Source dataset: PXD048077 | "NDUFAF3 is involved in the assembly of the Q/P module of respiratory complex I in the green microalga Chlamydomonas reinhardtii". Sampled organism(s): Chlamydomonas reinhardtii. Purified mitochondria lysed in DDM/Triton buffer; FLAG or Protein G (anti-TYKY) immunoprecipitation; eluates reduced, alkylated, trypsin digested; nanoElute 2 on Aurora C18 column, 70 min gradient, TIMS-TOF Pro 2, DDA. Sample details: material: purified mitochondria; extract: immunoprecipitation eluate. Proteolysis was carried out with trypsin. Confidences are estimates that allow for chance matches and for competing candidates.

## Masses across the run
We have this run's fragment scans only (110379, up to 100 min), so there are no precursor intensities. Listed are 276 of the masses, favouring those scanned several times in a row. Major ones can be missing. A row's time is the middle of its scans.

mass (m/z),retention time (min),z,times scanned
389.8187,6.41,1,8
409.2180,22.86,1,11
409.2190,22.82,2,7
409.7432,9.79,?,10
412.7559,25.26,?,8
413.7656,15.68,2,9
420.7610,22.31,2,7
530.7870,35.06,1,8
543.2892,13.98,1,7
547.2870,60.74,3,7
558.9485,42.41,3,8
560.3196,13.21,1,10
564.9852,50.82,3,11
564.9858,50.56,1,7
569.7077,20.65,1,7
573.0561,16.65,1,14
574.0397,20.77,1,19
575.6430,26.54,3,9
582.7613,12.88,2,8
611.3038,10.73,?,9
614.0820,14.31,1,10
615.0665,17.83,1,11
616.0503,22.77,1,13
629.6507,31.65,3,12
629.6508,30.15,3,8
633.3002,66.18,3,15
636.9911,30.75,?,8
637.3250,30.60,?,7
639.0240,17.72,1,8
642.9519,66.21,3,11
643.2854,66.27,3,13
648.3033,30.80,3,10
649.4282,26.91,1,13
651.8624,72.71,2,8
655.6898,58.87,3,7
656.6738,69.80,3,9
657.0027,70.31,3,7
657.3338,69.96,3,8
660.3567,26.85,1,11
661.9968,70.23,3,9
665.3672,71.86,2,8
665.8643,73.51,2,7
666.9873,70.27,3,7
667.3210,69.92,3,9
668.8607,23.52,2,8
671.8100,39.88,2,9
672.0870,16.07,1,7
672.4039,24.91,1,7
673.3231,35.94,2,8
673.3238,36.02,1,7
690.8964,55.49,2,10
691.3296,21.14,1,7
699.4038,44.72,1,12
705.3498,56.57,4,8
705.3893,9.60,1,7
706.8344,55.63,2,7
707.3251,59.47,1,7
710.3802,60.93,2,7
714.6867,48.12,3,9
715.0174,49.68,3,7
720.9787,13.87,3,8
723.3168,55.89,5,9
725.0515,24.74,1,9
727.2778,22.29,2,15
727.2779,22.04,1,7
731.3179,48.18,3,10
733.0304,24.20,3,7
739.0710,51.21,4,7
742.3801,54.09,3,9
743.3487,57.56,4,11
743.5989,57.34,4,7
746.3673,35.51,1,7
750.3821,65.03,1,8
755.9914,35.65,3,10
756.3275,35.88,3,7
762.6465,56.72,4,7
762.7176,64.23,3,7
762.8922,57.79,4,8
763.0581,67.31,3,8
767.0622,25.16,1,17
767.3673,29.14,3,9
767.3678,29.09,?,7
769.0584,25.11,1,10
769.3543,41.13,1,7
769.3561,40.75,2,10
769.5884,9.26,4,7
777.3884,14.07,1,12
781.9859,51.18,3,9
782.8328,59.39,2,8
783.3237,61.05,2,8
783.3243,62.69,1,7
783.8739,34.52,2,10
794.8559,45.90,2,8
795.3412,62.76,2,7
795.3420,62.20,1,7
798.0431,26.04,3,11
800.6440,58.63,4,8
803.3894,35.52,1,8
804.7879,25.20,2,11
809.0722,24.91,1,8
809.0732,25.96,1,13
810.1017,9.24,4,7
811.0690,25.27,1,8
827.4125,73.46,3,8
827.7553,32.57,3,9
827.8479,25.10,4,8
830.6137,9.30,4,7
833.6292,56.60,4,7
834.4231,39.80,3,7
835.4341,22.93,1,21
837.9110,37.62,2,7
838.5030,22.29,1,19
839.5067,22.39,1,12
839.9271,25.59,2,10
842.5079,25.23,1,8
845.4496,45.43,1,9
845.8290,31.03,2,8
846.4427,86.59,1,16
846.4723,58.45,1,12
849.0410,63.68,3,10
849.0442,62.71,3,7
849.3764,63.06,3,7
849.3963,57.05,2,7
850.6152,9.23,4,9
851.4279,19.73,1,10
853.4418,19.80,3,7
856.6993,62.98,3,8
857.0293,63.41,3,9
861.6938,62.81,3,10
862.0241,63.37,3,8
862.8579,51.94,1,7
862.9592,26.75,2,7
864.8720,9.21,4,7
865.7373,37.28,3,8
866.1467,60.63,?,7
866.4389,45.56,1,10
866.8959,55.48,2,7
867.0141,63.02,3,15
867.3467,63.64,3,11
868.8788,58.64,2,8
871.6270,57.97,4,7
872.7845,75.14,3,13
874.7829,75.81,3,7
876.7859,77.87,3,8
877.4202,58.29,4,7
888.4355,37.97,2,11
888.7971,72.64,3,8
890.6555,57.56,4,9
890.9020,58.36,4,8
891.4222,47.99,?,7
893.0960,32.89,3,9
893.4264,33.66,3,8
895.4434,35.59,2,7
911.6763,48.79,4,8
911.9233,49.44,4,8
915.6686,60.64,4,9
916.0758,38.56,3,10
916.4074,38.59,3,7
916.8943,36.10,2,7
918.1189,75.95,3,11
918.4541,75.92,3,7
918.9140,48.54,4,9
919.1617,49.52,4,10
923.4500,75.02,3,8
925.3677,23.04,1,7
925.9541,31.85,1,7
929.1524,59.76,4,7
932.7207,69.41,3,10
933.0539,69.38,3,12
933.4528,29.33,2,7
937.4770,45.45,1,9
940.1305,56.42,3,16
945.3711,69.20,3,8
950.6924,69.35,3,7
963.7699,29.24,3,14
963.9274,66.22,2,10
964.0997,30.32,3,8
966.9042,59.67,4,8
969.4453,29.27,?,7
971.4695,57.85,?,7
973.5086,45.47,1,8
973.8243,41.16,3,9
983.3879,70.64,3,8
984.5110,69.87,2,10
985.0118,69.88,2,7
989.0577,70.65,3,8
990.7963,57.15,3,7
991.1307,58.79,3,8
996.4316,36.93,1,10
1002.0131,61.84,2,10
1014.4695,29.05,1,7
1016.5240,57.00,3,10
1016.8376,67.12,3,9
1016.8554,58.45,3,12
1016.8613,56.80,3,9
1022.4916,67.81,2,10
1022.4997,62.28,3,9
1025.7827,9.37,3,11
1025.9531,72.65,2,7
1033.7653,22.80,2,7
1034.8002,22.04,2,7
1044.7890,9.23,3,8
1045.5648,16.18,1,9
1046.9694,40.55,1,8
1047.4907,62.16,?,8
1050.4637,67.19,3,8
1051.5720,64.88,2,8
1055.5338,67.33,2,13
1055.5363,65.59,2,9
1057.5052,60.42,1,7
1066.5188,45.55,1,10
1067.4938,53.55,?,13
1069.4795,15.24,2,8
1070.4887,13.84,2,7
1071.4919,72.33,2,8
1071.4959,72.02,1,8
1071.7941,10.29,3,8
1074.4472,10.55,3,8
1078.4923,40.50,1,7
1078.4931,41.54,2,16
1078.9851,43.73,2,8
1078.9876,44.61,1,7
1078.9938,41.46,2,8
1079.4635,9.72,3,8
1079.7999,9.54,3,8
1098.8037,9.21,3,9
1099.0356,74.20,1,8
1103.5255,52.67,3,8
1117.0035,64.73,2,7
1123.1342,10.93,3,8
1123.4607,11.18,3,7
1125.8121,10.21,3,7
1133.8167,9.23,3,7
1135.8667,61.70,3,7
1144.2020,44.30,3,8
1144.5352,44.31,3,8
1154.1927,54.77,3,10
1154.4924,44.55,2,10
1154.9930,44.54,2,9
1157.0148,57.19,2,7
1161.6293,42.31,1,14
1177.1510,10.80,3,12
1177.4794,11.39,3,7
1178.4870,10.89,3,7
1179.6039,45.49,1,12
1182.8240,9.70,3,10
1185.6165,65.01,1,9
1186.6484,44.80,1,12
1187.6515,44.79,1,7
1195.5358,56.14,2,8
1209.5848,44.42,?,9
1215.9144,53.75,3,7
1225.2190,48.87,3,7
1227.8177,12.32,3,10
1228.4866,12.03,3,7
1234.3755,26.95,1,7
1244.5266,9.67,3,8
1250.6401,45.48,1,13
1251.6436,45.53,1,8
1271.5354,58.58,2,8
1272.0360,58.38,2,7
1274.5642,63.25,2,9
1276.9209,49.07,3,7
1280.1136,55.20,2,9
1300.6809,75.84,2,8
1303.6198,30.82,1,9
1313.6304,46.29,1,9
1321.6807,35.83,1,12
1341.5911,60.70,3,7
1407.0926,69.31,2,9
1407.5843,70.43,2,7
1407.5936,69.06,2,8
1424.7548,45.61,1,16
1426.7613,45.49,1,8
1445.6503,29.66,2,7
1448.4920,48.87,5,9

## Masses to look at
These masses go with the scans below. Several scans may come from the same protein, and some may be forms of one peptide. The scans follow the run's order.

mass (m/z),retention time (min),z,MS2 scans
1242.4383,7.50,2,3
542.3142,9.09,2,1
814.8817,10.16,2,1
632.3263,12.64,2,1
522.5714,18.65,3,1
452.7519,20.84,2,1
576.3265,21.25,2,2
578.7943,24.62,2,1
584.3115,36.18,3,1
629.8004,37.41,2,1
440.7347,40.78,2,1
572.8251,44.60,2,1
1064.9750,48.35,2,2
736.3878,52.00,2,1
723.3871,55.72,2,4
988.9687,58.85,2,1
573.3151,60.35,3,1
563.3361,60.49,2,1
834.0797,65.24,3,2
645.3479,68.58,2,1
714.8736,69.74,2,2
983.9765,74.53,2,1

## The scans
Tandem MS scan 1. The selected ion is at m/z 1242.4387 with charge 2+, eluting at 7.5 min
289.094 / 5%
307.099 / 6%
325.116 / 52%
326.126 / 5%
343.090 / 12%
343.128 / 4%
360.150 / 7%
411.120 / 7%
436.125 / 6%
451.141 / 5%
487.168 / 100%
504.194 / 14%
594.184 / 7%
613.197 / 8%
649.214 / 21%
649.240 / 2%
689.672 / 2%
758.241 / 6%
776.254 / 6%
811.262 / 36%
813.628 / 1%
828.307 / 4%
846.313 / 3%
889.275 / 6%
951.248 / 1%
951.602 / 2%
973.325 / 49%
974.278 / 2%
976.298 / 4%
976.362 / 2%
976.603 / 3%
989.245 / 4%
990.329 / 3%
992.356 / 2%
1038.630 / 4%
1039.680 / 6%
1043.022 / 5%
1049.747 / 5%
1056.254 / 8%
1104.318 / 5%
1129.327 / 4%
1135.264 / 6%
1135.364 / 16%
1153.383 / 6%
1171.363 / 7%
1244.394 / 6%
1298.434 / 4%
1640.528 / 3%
Plausible peptides: no peptide assigned

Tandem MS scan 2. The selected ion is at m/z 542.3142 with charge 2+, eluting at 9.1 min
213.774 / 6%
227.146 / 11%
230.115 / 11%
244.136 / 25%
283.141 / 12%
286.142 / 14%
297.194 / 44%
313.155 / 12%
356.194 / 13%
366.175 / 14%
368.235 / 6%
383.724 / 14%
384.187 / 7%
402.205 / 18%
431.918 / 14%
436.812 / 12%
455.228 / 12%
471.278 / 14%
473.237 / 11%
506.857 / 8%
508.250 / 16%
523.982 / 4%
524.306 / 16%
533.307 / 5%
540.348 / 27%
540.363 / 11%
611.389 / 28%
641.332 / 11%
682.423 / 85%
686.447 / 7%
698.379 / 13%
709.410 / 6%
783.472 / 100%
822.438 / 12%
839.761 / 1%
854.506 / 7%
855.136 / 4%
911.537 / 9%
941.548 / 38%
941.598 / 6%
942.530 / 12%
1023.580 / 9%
Plausible peptides:
  AASATAAPAKPK (secure, 99%)
Protein: Uncharacterized protein (CHLRE_03g180300v5, A8IDE3)
Assigned peaks: 230.115 = b3 | 283.141 = b4-H2O | 297.194 = int PAK | 383.724 = y8-NH3²⁺ | 384.187 = b5-H2O | 402.205 = b5 | 455.228 = b6-H2O | 471.278 = y10²⁺ | 473.237 = b6 | 533.307 = prec-H2O²⁺ | 540.348 = y5 | 611.389 = y6 | 641.332 = b8 | 682.423 = y7 | 783.472 = y8 | 822.438 = b10-H2O | 854.506 = y9 | 941.548 = y10

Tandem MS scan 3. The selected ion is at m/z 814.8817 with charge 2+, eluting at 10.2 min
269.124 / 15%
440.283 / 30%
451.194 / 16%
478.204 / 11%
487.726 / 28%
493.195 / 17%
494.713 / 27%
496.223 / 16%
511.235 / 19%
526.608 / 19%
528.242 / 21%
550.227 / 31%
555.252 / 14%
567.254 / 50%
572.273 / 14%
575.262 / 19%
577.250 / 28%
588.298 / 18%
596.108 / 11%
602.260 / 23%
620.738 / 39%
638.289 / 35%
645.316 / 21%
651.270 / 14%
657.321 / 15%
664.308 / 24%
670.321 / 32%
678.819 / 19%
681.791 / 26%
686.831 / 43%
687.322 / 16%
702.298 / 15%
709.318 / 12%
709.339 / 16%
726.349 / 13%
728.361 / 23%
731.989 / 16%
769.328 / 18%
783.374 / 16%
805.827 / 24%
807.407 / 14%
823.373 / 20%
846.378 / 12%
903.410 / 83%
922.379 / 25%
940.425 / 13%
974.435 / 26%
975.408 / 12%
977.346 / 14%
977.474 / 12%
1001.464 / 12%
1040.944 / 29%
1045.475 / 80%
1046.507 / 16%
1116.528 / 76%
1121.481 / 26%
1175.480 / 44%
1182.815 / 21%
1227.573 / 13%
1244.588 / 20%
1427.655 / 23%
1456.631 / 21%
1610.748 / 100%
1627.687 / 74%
Plausible peptides:
  QQQQAAAGGGSGPC(+57.02)GVR (secure, 99%)
Protein: NADPH:adrenodoxin oxidoreductase, mitochondrial (CHLRE_13g562550v5, A0A2K3CZ17)
Assigned peaks: 487.726 = y11²⁺ | 496.223 = b4-NH3 | 567.254 = b5-NH3 | 588.298 = y5 | 638.289 = b6-NH3 | 645.316 = y6 | 686.831 = y15²⁺ | 709.318 = b7-NH3 | 726.349 = b7 | 783.374 = b8 | 823.373 = b9-NH3 | 846.378 = y9 | 903.410 = y10 | 974.435 = y11 | 1045.475 = y12 | 1116.528 = y13 | 1121.481 = b13-NH3 | 1227.573 = y14-NH3 | 1244.588 = y14

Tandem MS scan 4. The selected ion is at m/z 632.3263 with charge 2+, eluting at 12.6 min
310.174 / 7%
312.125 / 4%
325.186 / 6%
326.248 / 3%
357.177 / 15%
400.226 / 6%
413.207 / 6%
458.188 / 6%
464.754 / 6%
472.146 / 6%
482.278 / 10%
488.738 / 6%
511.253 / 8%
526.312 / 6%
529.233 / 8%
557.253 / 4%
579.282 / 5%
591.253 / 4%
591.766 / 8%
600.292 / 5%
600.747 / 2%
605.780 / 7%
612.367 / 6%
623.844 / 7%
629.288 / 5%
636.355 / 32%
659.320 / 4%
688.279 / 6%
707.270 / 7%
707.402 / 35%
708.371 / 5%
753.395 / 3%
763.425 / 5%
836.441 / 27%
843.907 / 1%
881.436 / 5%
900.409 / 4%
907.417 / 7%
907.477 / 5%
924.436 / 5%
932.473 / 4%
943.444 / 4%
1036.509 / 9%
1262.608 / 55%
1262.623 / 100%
Plausible peptides:
  AGVEAEAPQVHR (probable, 90%)
Protein: Small ribosomal subunit protein uS10 domain-containing protein (CHLRE_16g660150v5, A0A2K3CTK0)
Assigned peaks: 325.186 = int PQV | 357.177 = b4 | 557.253 = b6 | 636.355 = y5 | 707.402 = y6 | 836.441 = y7 | 907.477 = y8 | 1036.509 = y9

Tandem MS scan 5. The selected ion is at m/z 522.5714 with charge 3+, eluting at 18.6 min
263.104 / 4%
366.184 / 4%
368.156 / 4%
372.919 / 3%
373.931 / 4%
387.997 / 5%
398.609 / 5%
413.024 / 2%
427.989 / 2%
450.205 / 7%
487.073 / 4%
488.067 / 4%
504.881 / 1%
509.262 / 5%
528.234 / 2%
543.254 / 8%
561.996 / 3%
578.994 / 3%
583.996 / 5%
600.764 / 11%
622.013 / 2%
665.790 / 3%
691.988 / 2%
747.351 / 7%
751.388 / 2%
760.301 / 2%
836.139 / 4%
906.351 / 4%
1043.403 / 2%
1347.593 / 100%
Plausible peptides:
  AFFDDAARDDHSAK (uncertain, 60%)
Protein: Uncharacterized protein (CHLRE_02g142126v5, A8JDK1), if the peptide is right
Assigned peaks: 263.104 = int FD | 366.184 = b3 | 543.254 = y10²⁺ | 600.764 = y11²⁺ | 665.790 = y12-NH3²⁺ | 1347.593 = y12

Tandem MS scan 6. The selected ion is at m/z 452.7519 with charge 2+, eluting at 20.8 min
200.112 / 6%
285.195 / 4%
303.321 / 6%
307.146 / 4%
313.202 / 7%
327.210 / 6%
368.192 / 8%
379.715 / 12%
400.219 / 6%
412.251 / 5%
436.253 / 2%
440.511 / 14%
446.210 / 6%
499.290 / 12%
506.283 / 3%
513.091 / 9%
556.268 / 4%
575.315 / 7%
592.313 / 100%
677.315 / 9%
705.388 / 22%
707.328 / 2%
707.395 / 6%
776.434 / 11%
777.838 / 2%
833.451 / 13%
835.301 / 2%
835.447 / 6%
Plausible peptides:
  AGALSVVC(+57.02)K (secure, 99%)
Protein: Aspartate aminotransferase (CHLRE_09g387726v5, A8J129)
Assigned peaks: 307.146 = y2 | 379.715 = y7-H2O²⁺ | 400.219 = b5 | 446.210 = int SVVC(+57.02) | 499.290 = b6 | 592.313 = y5 | 705.388 = y6 | 776.434 = y7 | 833.451 = y8

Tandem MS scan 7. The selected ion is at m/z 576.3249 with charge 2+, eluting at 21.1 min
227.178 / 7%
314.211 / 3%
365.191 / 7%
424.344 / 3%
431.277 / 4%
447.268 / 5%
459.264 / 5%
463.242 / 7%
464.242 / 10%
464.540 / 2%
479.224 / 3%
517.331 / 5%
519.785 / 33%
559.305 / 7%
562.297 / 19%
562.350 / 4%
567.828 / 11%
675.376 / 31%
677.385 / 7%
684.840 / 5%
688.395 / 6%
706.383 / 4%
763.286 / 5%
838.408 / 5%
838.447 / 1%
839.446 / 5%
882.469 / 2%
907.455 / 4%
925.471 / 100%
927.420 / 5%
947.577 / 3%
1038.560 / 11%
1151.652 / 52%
Plausible peptides:
  ILSYIDSGKR (secure, 99%)
Protein: Aldehyde dehydrogenase domain-containing protein (CHLRE_12g500150v5, A0A2K3D399)
Assigned peaks: 227.178 = b2 | 314.211 = b3 | 447.268 = y4 | 459.264 = b4-H2O | 463.242 = y8²⁺ | 519.785 = y9²⁺ | 562.297 = y5 | 675.376 = y6 | 838.447 = y7 | 907.455 = y8-H2O | 925.471 = y8 | 1038.560 = y9 | 1151.652 = prec

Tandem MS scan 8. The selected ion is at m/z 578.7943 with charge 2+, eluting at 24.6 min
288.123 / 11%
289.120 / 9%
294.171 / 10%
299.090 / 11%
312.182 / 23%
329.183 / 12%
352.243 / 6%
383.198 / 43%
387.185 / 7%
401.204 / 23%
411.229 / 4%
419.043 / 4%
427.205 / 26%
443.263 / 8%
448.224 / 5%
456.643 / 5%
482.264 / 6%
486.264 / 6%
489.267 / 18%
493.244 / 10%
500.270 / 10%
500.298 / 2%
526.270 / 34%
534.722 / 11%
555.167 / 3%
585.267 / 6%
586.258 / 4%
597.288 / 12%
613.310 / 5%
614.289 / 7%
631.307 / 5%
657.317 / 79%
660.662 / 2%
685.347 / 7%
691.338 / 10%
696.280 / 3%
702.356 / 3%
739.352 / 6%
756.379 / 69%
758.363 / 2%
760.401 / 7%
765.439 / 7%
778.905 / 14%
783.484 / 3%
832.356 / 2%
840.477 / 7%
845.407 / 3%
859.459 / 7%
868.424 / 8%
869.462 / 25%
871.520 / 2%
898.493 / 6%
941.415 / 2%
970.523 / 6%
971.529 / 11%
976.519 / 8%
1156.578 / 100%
Plausible peptides:
  DATLVMVDHR (secure, 99%)
Protein: Uncharacterized protein (CHLRE_02g142126v5, A8JDK1)
Assigned peaks: 288.123 = b3 | 312.182 = y2 | 383.198 = b4-H2O | 401.204 = b4 | 427.205 = y3 | 482.264 = b5-H2O | 500.270 = b5 | 526.270 = y4 | 613.310 = b6-H2O | 631.307 = b6 | 657.317 = y5 | 739.352 = y6-NH3 | 756.379 = y6 | 845.407 = b8 | 869.462 = y7 | 970.523 = y8 | 1156.578 = prec

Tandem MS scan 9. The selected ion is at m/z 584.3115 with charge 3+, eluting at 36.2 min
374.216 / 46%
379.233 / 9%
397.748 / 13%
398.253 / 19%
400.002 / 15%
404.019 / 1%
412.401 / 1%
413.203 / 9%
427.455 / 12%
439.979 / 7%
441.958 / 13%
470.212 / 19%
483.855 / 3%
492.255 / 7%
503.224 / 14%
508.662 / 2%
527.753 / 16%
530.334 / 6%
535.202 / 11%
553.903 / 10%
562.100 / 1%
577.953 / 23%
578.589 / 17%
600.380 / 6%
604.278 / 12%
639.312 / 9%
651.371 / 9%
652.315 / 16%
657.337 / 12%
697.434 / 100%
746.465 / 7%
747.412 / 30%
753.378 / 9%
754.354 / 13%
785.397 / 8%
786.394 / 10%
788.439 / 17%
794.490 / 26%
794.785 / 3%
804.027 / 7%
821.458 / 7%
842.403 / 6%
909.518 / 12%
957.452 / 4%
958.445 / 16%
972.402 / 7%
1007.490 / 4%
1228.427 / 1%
Plausible peptides:
  AVHTTFQGDPPAIVAAR (probable, 90%)
Protein: Complex 1 LYR protein domain-containing protein (CHLRE_07g332150v5, A8IGW2)
Assigned peaks: 379.233 = int PPAI | 397.748 = y8²⁺ | 398.253 = y4-H2O | 413.203 = b8-NH3²⁺ | 492.255 = b5-H2O | 527.753 = b10²⁺ | 600.380 = y6 | 657.337 = b6 | 697.434 = y7 | 785.397 = b7 | 794.490 = y8 | 909.518 = y9 | 957.452 = b9

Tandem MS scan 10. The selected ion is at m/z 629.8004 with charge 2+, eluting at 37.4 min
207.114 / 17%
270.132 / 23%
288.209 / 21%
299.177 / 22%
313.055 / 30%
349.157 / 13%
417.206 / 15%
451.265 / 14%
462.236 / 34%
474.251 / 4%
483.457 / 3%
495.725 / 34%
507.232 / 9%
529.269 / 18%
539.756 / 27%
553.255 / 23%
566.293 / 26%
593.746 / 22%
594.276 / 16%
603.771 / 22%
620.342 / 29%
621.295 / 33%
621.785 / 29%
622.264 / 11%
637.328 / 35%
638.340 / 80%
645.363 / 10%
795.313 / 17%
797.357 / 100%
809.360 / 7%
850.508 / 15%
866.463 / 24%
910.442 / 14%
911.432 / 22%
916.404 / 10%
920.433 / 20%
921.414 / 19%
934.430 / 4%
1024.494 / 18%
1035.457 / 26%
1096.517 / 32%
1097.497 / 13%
Plausible peptides:
  YANLC(+57.02)ADYLR (secure, 99%)
Protein: Uncharacterized protein (CHLRE_10g420700v5, A8ICT4)
Assigned peaks: 207.114 = a2 | 451.265 = y3 | 462.236 = b4 | 539.756 = y9-NH3²⁺ | 566.293 = y4 | 622.264 = b5 | 637.328 = y5 | 797.357 = y6 | 910.442 = y7 | 1024.494 = y8

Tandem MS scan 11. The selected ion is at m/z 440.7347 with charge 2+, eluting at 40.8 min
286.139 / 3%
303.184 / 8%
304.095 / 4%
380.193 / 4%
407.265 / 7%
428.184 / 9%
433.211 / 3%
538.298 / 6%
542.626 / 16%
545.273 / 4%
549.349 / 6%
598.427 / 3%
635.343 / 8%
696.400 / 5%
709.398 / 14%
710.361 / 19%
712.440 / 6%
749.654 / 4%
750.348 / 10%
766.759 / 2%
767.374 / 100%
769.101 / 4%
Plausible peptides:
  LGDGMFLK (secure, 99%)
Protein: Isopropylmalate dehydrogenase-like domain-containing protein (CHLRE_17g728800v5, A8J6V1)
Assigned peaks: 286.139 = b3 | 304.095 = int DGM | 407.265 = y3 | 750.348 = y7-NH3 | 767.374 = y7

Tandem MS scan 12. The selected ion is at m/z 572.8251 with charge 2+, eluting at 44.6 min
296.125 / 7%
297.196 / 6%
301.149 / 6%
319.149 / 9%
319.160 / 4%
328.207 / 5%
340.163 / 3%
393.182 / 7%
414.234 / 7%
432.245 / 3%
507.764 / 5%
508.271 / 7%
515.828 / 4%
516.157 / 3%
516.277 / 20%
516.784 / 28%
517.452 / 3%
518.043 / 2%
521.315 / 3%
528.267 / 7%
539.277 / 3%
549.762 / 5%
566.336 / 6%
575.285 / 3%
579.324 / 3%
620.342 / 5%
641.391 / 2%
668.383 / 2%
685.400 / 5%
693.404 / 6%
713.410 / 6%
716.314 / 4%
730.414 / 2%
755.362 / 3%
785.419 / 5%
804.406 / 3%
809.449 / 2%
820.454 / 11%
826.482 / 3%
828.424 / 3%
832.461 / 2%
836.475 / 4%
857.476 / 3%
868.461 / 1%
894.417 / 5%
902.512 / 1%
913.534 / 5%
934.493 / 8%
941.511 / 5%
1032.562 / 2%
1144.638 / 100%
Plausible peptides:
  LPNQLFIDGK (secure, 99%)
Protein: Aldehyde dehydrogenase domain-containing protein (CHLRE_12g500150v5, A0A2K3D399)
Assigned peaks: 297.196 = a3 | 301.149 = y3-H2O | 319.160 = y3 | 340.163 = int PNQ | 414.234 = y4-H2O | 432.245 = y4 | 507.764 = y9-NH3²⁺ | 516.277 = y9²⁺ | 566.336 = b5 | 579.324 = y5 | 685.400 = a6 | 713.410 = b6 | 809.449 = b7-NH3 | 820.454 = y7 | 826.482 = b7 | 934.493 = y8 | 941.511 = b8 | 1144.638 = prec

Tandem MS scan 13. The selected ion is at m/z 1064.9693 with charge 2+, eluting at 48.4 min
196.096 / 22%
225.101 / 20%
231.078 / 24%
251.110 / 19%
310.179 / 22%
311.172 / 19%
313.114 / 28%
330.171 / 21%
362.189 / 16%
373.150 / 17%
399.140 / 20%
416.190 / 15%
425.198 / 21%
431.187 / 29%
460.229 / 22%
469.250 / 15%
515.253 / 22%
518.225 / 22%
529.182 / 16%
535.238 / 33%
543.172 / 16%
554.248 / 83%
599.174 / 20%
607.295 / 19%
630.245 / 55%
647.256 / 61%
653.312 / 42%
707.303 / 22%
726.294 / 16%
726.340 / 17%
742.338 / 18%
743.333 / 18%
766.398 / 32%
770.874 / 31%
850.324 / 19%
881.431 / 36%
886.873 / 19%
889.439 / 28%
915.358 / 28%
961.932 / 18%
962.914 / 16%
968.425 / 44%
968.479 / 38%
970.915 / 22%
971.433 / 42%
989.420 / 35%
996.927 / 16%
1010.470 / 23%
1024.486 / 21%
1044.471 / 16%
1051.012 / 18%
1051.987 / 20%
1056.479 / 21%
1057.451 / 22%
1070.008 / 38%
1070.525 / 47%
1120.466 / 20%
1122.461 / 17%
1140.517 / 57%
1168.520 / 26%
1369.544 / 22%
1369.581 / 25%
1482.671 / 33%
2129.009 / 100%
Plausible peptides:
  TSQNSELNN(+0.98)MQDLVEDYK (probable, 85%)
  TSQNSELN(+0.98)NMQDLVEDYK (outside chance, 15%)
Assigned peaks, assuming the first: 310.179 = y2 | 425.198 = y3 | 431.187 = b4 | 518.225 = b5 | 554.248 = y4 | 630.245 = b6-NH3 | 647.256 = b6 | 653.312 = y5 | 742.338 = b7-H2O | 743.333 = b7-NH3 | 766.398 = y6 | 881.431 = y7 | 961.932 = y16-H2O²⁺ | 970.915 = y16²⁺ | 989.420 = b9 | 1120.466 = b10 | 1140.517 = y9 | 1369.581 = y11 | 1482.671 = y12

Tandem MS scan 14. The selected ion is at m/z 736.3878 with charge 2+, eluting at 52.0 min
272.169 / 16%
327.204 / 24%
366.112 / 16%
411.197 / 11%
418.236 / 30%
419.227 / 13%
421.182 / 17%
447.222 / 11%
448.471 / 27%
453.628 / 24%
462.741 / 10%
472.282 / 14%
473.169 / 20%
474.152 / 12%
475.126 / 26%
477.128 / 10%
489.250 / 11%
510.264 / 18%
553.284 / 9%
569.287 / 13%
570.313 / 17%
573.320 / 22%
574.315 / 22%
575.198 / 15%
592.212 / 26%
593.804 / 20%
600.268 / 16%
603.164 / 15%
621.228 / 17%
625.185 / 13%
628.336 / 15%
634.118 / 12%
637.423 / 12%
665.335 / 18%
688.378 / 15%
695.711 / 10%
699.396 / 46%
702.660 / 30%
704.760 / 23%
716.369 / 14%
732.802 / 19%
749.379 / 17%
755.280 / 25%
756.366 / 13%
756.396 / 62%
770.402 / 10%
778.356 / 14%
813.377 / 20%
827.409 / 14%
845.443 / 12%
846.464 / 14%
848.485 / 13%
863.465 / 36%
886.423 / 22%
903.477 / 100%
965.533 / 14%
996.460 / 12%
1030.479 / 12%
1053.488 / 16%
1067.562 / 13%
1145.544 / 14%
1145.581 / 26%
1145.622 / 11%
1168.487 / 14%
Plausible peptides:
  NVINQFGALAGDPR (probable, 90%)
Protein: NADPH:adrenodoxin oxidoreductase, mitochondrial (CHLRE_13g562550v5, A0A2K3CZ17)
Assigned peaks: 272.169 = y2 | 327.204 = b3 | 628.336 = y6 | 688.378 = a6 | 716.369 = b6 | 756.366 = b7-NH3 | 756.396 = y8 | 827.409 = b8-NH3 | 886.423 = y9-NH3 | 903.477 = y9 | 1067.562 = b11-H2O | 1145.581 = y11

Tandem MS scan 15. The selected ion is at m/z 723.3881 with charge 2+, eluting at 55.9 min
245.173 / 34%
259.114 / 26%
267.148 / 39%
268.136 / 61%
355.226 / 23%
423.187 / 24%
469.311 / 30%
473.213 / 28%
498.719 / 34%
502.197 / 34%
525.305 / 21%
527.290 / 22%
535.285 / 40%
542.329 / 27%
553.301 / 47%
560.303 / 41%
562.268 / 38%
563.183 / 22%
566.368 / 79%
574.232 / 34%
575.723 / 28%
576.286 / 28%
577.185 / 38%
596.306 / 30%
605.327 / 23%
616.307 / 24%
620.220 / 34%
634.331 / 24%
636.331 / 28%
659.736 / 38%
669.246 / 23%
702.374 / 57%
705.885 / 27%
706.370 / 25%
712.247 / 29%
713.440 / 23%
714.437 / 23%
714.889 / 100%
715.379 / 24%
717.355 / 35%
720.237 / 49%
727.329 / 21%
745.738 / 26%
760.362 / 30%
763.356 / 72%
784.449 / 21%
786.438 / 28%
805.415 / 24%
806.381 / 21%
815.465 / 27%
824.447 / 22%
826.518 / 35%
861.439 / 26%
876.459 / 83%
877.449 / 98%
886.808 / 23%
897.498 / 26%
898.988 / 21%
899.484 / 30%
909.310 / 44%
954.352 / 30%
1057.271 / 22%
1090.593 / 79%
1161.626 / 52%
Plausible peptides:
  QGVATLLETTGMPK (probable, 90%)
Protein: Uncharacterized protein (CHLRE_10g420700v5, A8ICT4)
Assigned peaks: 267.148 = b3-H2O | 268.136 = b3-NH3 | 553.301 = b6-NH3 | 634.331 = y6 | 714.889 = prec-NH3²⁺ | 876.459 = y8 | 1090.593 = y10 | 1161.626 = y11

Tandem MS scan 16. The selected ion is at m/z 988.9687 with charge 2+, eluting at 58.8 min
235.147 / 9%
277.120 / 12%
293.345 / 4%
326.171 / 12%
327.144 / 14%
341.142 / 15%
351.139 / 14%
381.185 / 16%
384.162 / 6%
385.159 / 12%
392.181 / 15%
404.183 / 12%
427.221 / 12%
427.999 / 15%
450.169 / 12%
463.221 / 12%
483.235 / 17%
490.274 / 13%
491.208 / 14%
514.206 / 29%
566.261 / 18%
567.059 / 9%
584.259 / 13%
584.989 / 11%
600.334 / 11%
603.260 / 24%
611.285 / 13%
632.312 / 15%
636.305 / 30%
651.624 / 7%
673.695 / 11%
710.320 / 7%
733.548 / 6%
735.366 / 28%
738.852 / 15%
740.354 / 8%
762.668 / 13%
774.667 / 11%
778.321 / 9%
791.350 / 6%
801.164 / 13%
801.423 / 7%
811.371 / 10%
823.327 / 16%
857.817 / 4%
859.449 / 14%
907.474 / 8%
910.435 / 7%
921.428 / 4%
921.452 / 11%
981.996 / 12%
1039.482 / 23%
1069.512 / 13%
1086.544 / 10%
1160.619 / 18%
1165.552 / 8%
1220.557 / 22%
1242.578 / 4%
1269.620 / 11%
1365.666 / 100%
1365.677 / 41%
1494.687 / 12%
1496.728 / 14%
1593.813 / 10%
Plausible peptides:
  GYYVEPTVFADVKDDMK (probable, 90%)
Protein: Aldehyde dehydrogenase domain-containing protein (CHLRE_12g500150v5, A0A2K3D399)
Assigned peaks: 384.162 = b3 | 636.305 = y5 | 735.366 = y6 | 738.852 = y13-H2O²⁺ | 921.428 = y8 | 1242.578 = b11 | 1365.677 = y12 | 1494.687 = y13 | 1593.813 = y14

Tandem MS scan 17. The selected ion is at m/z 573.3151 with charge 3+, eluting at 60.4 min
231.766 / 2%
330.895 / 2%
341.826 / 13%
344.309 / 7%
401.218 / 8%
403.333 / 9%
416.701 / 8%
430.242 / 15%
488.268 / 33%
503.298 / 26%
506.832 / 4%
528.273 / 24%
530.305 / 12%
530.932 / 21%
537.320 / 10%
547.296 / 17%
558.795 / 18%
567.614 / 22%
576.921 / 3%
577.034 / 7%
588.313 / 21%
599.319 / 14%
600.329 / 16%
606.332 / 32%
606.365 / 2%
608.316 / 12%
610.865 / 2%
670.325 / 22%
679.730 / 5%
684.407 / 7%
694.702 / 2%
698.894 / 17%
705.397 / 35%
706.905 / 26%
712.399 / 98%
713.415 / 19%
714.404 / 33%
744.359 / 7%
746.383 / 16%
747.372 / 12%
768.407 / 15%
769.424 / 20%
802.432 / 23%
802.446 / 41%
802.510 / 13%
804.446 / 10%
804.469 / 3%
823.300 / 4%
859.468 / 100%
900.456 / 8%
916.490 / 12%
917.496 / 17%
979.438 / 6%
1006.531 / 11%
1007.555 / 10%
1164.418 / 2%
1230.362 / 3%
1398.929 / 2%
Plausible peptides:
  IAREEIFGPVQSIMK (probable, 90%)
Protein: Aldehyde dehydrogenase domain-containing protein (CHLRE_12g500150v5, A0A2K3D399)
Assigned peaks: 401.218 = int FGPV | 430.242 = b7²⁺ | 588.313 = y5-H2O | 599.319 = b5 | 606.332 = y5 | 684.407 = a6 | 705.397 = y6 | 712.399 = b6 | 802.446 = y7 | 859.468 = b7 | 916.490 = b8 | 1006.531 = y9

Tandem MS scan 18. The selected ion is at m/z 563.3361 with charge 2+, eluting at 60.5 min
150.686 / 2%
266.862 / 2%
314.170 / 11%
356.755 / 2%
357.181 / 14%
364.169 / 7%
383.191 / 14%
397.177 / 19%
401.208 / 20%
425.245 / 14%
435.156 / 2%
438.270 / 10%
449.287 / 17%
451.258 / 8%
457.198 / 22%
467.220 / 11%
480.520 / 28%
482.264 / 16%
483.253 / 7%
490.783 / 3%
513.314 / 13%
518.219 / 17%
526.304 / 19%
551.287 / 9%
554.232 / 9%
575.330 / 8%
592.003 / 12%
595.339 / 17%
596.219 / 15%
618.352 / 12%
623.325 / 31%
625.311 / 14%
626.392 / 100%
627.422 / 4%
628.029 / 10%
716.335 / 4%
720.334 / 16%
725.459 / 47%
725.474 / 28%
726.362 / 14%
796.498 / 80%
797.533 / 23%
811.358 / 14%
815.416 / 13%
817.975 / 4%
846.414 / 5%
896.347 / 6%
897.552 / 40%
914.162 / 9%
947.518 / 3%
Plausible peptides:
  DLTAVLAPGLR (secure, 99%)
Protein: Uncharacterized protein (CHLRE_07g327850v5, A0A2K3DJM7)
Assigned peaks: 383.191 = b4-H2O | 401.208 = b4 | 425.245 = y4-NH3 | 449.287 = y9²⁺ | 482.264 = b5-H2O | 513.314 = y5 | 595.339 = b6-H2O | 626.392 = y6 | 725.474 = y7 | 796.498 = y8 | 897.552 = y9

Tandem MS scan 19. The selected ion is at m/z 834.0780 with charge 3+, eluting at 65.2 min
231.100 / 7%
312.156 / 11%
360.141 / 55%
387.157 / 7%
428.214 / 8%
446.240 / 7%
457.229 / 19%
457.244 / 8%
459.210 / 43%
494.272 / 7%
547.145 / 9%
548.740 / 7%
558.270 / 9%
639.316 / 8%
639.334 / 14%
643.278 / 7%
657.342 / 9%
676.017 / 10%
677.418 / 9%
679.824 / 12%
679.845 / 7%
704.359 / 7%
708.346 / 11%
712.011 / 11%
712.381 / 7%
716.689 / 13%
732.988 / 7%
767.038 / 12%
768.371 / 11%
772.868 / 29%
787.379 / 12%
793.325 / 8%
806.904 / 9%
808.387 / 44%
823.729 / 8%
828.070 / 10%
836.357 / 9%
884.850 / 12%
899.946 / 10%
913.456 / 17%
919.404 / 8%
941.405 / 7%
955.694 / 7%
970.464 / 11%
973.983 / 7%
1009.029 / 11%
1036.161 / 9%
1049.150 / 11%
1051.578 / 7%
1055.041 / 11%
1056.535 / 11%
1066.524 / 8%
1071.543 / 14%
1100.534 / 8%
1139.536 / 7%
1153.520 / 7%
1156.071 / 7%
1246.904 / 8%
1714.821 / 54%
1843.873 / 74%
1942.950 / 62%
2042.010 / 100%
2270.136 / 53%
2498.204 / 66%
Plausible peptides:
  TEEVVVEVAEGDAADVDRAVEAAR (probable, 90%)
Protein: Aldehyde dehydrogenase domain-containing protein (CHLRE_12g500150v5, A0A2K3D399)
Assigned peaks: 231.100 = b2 | 360.141 = b3 | 446.240 = y4 | 457.229 = int EEVV | 459.210 = b4 | 558.270 = b5 | 639.334 = b6-H2O | 657.342 = b6 | 679.845 = y13²⁺ | 708.346 = y14²⁺ | 768.371 = b7-H2O | 772.868 = y15²⁺ | 808.387 = y16²⁺ | 828.070 = prec-H2O³⁺ | 1714.821 = y17 | 1843.873 = y18 | 1942.950 = y19 | 2042.010 = y20 | 2270.136 = y22

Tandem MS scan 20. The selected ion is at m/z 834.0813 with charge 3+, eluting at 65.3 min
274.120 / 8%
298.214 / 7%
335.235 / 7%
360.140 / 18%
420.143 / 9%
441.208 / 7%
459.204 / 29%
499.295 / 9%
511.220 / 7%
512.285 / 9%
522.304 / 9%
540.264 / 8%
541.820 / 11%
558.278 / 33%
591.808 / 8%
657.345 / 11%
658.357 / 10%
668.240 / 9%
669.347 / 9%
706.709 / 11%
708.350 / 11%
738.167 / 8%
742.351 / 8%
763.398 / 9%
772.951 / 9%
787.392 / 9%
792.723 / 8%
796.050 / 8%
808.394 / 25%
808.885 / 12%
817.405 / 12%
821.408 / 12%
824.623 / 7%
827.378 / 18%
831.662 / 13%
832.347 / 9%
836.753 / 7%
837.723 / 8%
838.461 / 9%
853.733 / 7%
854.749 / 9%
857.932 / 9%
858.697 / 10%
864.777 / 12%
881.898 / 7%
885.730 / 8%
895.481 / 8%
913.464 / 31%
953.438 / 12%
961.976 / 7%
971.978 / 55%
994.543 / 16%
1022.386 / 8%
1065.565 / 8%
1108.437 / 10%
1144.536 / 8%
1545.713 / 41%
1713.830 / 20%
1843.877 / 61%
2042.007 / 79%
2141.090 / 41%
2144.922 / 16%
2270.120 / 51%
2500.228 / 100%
The same precursor as scan 19 and at about the same time. The peaks in common include scan 19's b4, b5, b6, y14²⁺, y16²⁺, y18, y20 and y22.
Plausible peptides:
  TEEVVVEVAEGDAADVDRAVEAAR (probable, 90%)
Protein: Aldehyde dehydrogenase domain-containing protein (CHLRE_12g500150v5, A0A2K3D399)
Assigned peaks: 298.214 = int VVV | 360.140 = b3 | 459.204 = b4 | 540.264 = b5-H2O | 558.278 = b5 | 657.345 = b6 | 708.350 = y14²⁺ | 808.394 = y16²⁺ | 857.932 = y17²⁺ | 971.978 = y19²⁺ | 1843.877 = y18 | 2042.007 = y20 | 2141.090 = y21 | 2270.120 = y22 | 2500.228 = prec

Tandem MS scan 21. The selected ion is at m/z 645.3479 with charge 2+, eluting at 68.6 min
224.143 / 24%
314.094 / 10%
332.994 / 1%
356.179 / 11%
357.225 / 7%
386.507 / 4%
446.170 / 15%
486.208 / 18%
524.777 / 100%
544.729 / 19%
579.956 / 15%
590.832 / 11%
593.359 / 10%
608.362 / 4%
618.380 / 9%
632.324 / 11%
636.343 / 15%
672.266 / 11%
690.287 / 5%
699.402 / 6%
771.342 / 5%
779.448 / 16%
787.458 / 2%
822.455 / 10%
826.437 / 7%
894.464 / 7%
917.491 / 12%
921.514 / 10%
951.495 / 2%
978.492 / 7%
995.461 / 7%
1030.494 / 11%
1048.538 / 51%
Plausible peptides:
  QLPGDWSFVLK (secure, 99%)
Protein: Aspartate aminotransferase (CHLRE_09g387726v5, A8J129)
Assigned peaks: 224.143 = b2-H2O | 524.777 = y9²⁺ | 593.359 = y5 | 636.343 = prec-H2O²⁺ | 690.287 = int PGDWSF | 779.448 = y6 | 894.464 = y7 | 951.495 = y8 | 1030.494 = b9 | 1048.538 = y9

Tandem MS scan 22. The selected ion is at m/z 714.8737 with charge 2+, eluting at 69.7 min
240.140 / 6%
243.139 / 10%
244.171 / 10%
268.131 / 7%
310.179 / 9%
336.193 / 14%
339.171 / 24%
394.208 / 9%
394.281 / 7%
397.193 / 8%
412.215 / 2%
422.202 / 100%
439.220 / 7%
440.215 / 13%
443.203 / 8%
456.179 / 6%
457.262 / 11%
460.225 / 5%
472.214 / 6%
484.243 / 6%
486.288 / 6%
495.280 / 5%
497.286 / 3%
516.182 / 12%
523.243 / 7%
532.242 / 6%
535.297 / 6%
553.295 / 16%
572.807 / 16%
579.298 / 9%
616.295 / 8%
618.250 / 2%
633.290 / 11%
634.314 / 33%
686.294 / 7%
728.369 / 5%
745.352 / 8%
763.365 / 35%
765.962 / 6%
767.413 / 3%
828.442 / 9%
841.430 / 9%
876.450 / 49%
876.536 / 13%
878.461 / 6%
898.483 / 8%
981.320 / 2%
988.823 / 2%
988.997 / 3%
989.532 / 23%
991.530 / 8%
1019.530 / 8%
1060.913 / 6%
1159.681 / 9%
Plausible peptides:
  (-17.03)-QGVATLLETTGMPK (probable, 90%)
Protein: Uncharacterized protein (CHLRE_10g420700v5, A8ICT4)
Assigned peaks: 268.131 = b3 | 339.171 = b4 | 422.202 = b5-H2O | 440.215 = b5 | 495.280 = y9²⁺ | 535.297 = b6-H2O | 553.295 = b6 | 572.807 = y11-NH3²⁺ | 634.314 = y6 | 745.352 = y7-H2O | 763.365 = y7 | 876.450 = y8 | 878.461 = b9-H2O | 989.532 = y9

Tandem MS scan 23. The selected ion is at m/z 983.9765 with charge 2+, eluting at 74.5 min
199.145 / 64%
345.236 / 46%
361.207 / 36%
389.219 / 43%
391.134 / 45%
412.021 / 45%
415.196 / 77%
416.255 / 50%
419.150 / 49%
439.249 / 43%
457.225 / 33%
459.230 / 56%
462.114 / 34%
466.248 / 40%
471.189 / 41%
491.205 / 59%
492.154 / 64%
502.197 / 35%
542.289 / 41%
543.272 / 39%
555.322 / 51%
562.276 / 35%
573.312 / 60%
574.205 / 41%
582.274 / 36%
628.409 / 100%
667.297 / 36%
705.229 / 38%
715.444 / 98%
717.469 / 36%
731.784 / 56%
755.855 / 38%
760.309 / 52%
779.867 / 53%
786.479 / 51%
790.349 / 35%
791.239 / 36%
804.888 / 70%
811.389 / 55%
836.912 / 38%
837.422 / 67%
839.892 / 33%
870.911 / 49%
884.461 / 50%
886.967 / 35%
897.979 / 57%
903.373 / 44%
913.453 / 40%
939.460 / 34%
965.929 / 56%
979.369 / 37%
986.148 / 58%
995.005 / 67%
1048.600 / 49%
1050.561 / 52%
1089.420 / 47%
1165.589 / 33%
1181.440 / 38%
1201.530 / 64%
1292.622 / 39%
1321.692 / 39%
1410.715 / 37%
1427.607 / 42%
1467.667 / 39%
Plausible peptides:
  VMDITDEDMMASVIAGIR (probable, 90%)
Protein: 60S acidic ribosomal protein P0 (CHLRE_12g520500v5, A8J5Z0)
Assigned peaks: 416.255 = y4 | 459.230 = b4 | 628.409 = y6 | 715.444 = y7 | 786.479 = y8 | 811.389 = y15²⁺ | 1181.440 = b10 | 1292.622 = y12

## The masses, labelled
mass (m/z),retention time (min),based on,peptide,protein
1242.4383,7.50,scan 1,unknown,-
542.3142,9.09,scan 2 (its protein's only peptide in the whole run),AASATAAPAKPK,Uncharacterized protein (A8IDE3) (rests on one peptide)
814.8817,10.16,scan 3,QQQQAAAGGGSGPC(+57.02)GVR,"NADPH:adrenodoxin oxidoreductase, mitochondrial (A0A2K3CZ17)"
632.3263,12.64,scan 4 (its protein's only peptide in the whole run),AGVEAEAPQVHR,Small ribosomal subunit protein uS10 domain-containing protein (A0A2K3CTK0) (rests on one peptide)
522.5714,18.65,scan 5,AFFDDAARDDHSAK (uncertain),"Uncharacterized protein (A8JDK1), if the peptide is right"
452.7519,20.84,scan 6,AGALSVVC(+57.02)K,Aspartate aminotransferase (A8J129)
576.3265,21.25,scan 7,ILSYIDSGKR,Aldehyde dehydrogenase domain-containing protein (A0A2K3D399)
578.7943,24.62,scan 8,DATLVMVDHR,Uncharacterized protein (A8JDK1)
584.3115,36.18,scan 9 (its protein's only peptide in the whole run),AVHTTFQGDPPAIVAAR,Complex 1 LYR protein domain-containing protein (A8IGW2) (rests on one peptide)
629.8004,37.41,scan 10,YANLC(+57.02)ADYLR,Uncharacterized protein (A8ICT4)
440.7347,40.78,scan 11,LGDGMFLK,Isopropylmalate dehydrogenase-like domain-containing protein (A8J6V1)
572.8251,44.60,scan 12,LPNQLFIDGK,Aldehyde dehydrogenase domain-containing protein (A0A2K3D399)
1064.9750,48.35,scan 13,TSQNSELNN(+0.98)MQDLVEDYK (site uncertain),-
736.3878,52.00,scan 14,NVINQFGALAGDPR,"NADPH:adrenodoxin oxidoreductase, mitochondrial (A0A2K3CZ17)"
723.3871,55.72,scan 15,QGVATLLETTGMPK,Uncharacterized protein (A8ICT4)
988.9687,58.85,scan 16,GYYVEPTVFADVKDDMK,Aldehyde dehydrogenase domain-containing protein (A0A2K3D399)
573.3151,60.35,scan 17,IAREEIFGPVQSIMK,Aldehyde dehydrogenase domain-containing protein (A0A2K3D399)
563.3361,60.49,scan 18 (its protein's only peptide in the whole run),DLTAVLAPGLR,Uncharacterized protein (A0A2K3DJM7) (rests on one peptide)
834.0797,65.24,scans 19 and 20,TEEVVVEVAEGDAADVDRAVEAAR,Aldehyde dehydrogenase domain-containing protein (A0A2K3D399)
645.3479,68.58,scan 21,QLPGDWSFVLK,Aspartate aminotransferase (A8J129)
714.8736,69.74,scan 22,(-17.03)-QGVATLLETTGMPK,Uncharacterized protein (A8ICT4)
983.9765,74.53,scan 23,VMDITDEDMMASVIAGIR,60S acidic ribosomal protein P0 (A8J5Z0)

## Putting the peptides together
- Scans 3 and 14: 2 peptides of NADPH:adrenodoxin oxidoreductase, mitochondrial (CHLRE_13g562550v5, A0A2K3CZ17). These scans cover residues 103-116 and 307-323 of its 537 residues.
- Scans 6 and 21: 2 peptides of Aspartate aminotransferase (CHLRE_09g387726v5, A8J129). These scans cover residues 286-294 and 364-374 of its 433 residues.
- Scans 7, 12, 16, 17, 19 and 20: 5 peptides of Aldehyde dehydrogenase domain-containing protein (CHLRE_12g500150v5, A0A2K3D399). These scans cover residues 54-63, 80-103, 386-395 and 411-442 of its 534 residues.
- Scans 10, 15 and 22: 2 peptides of Uncharacterized protein (CHLRE_10g420700v5, A8ICT4). These scans cover residues 19-28 and 57-70 of its 75 residues.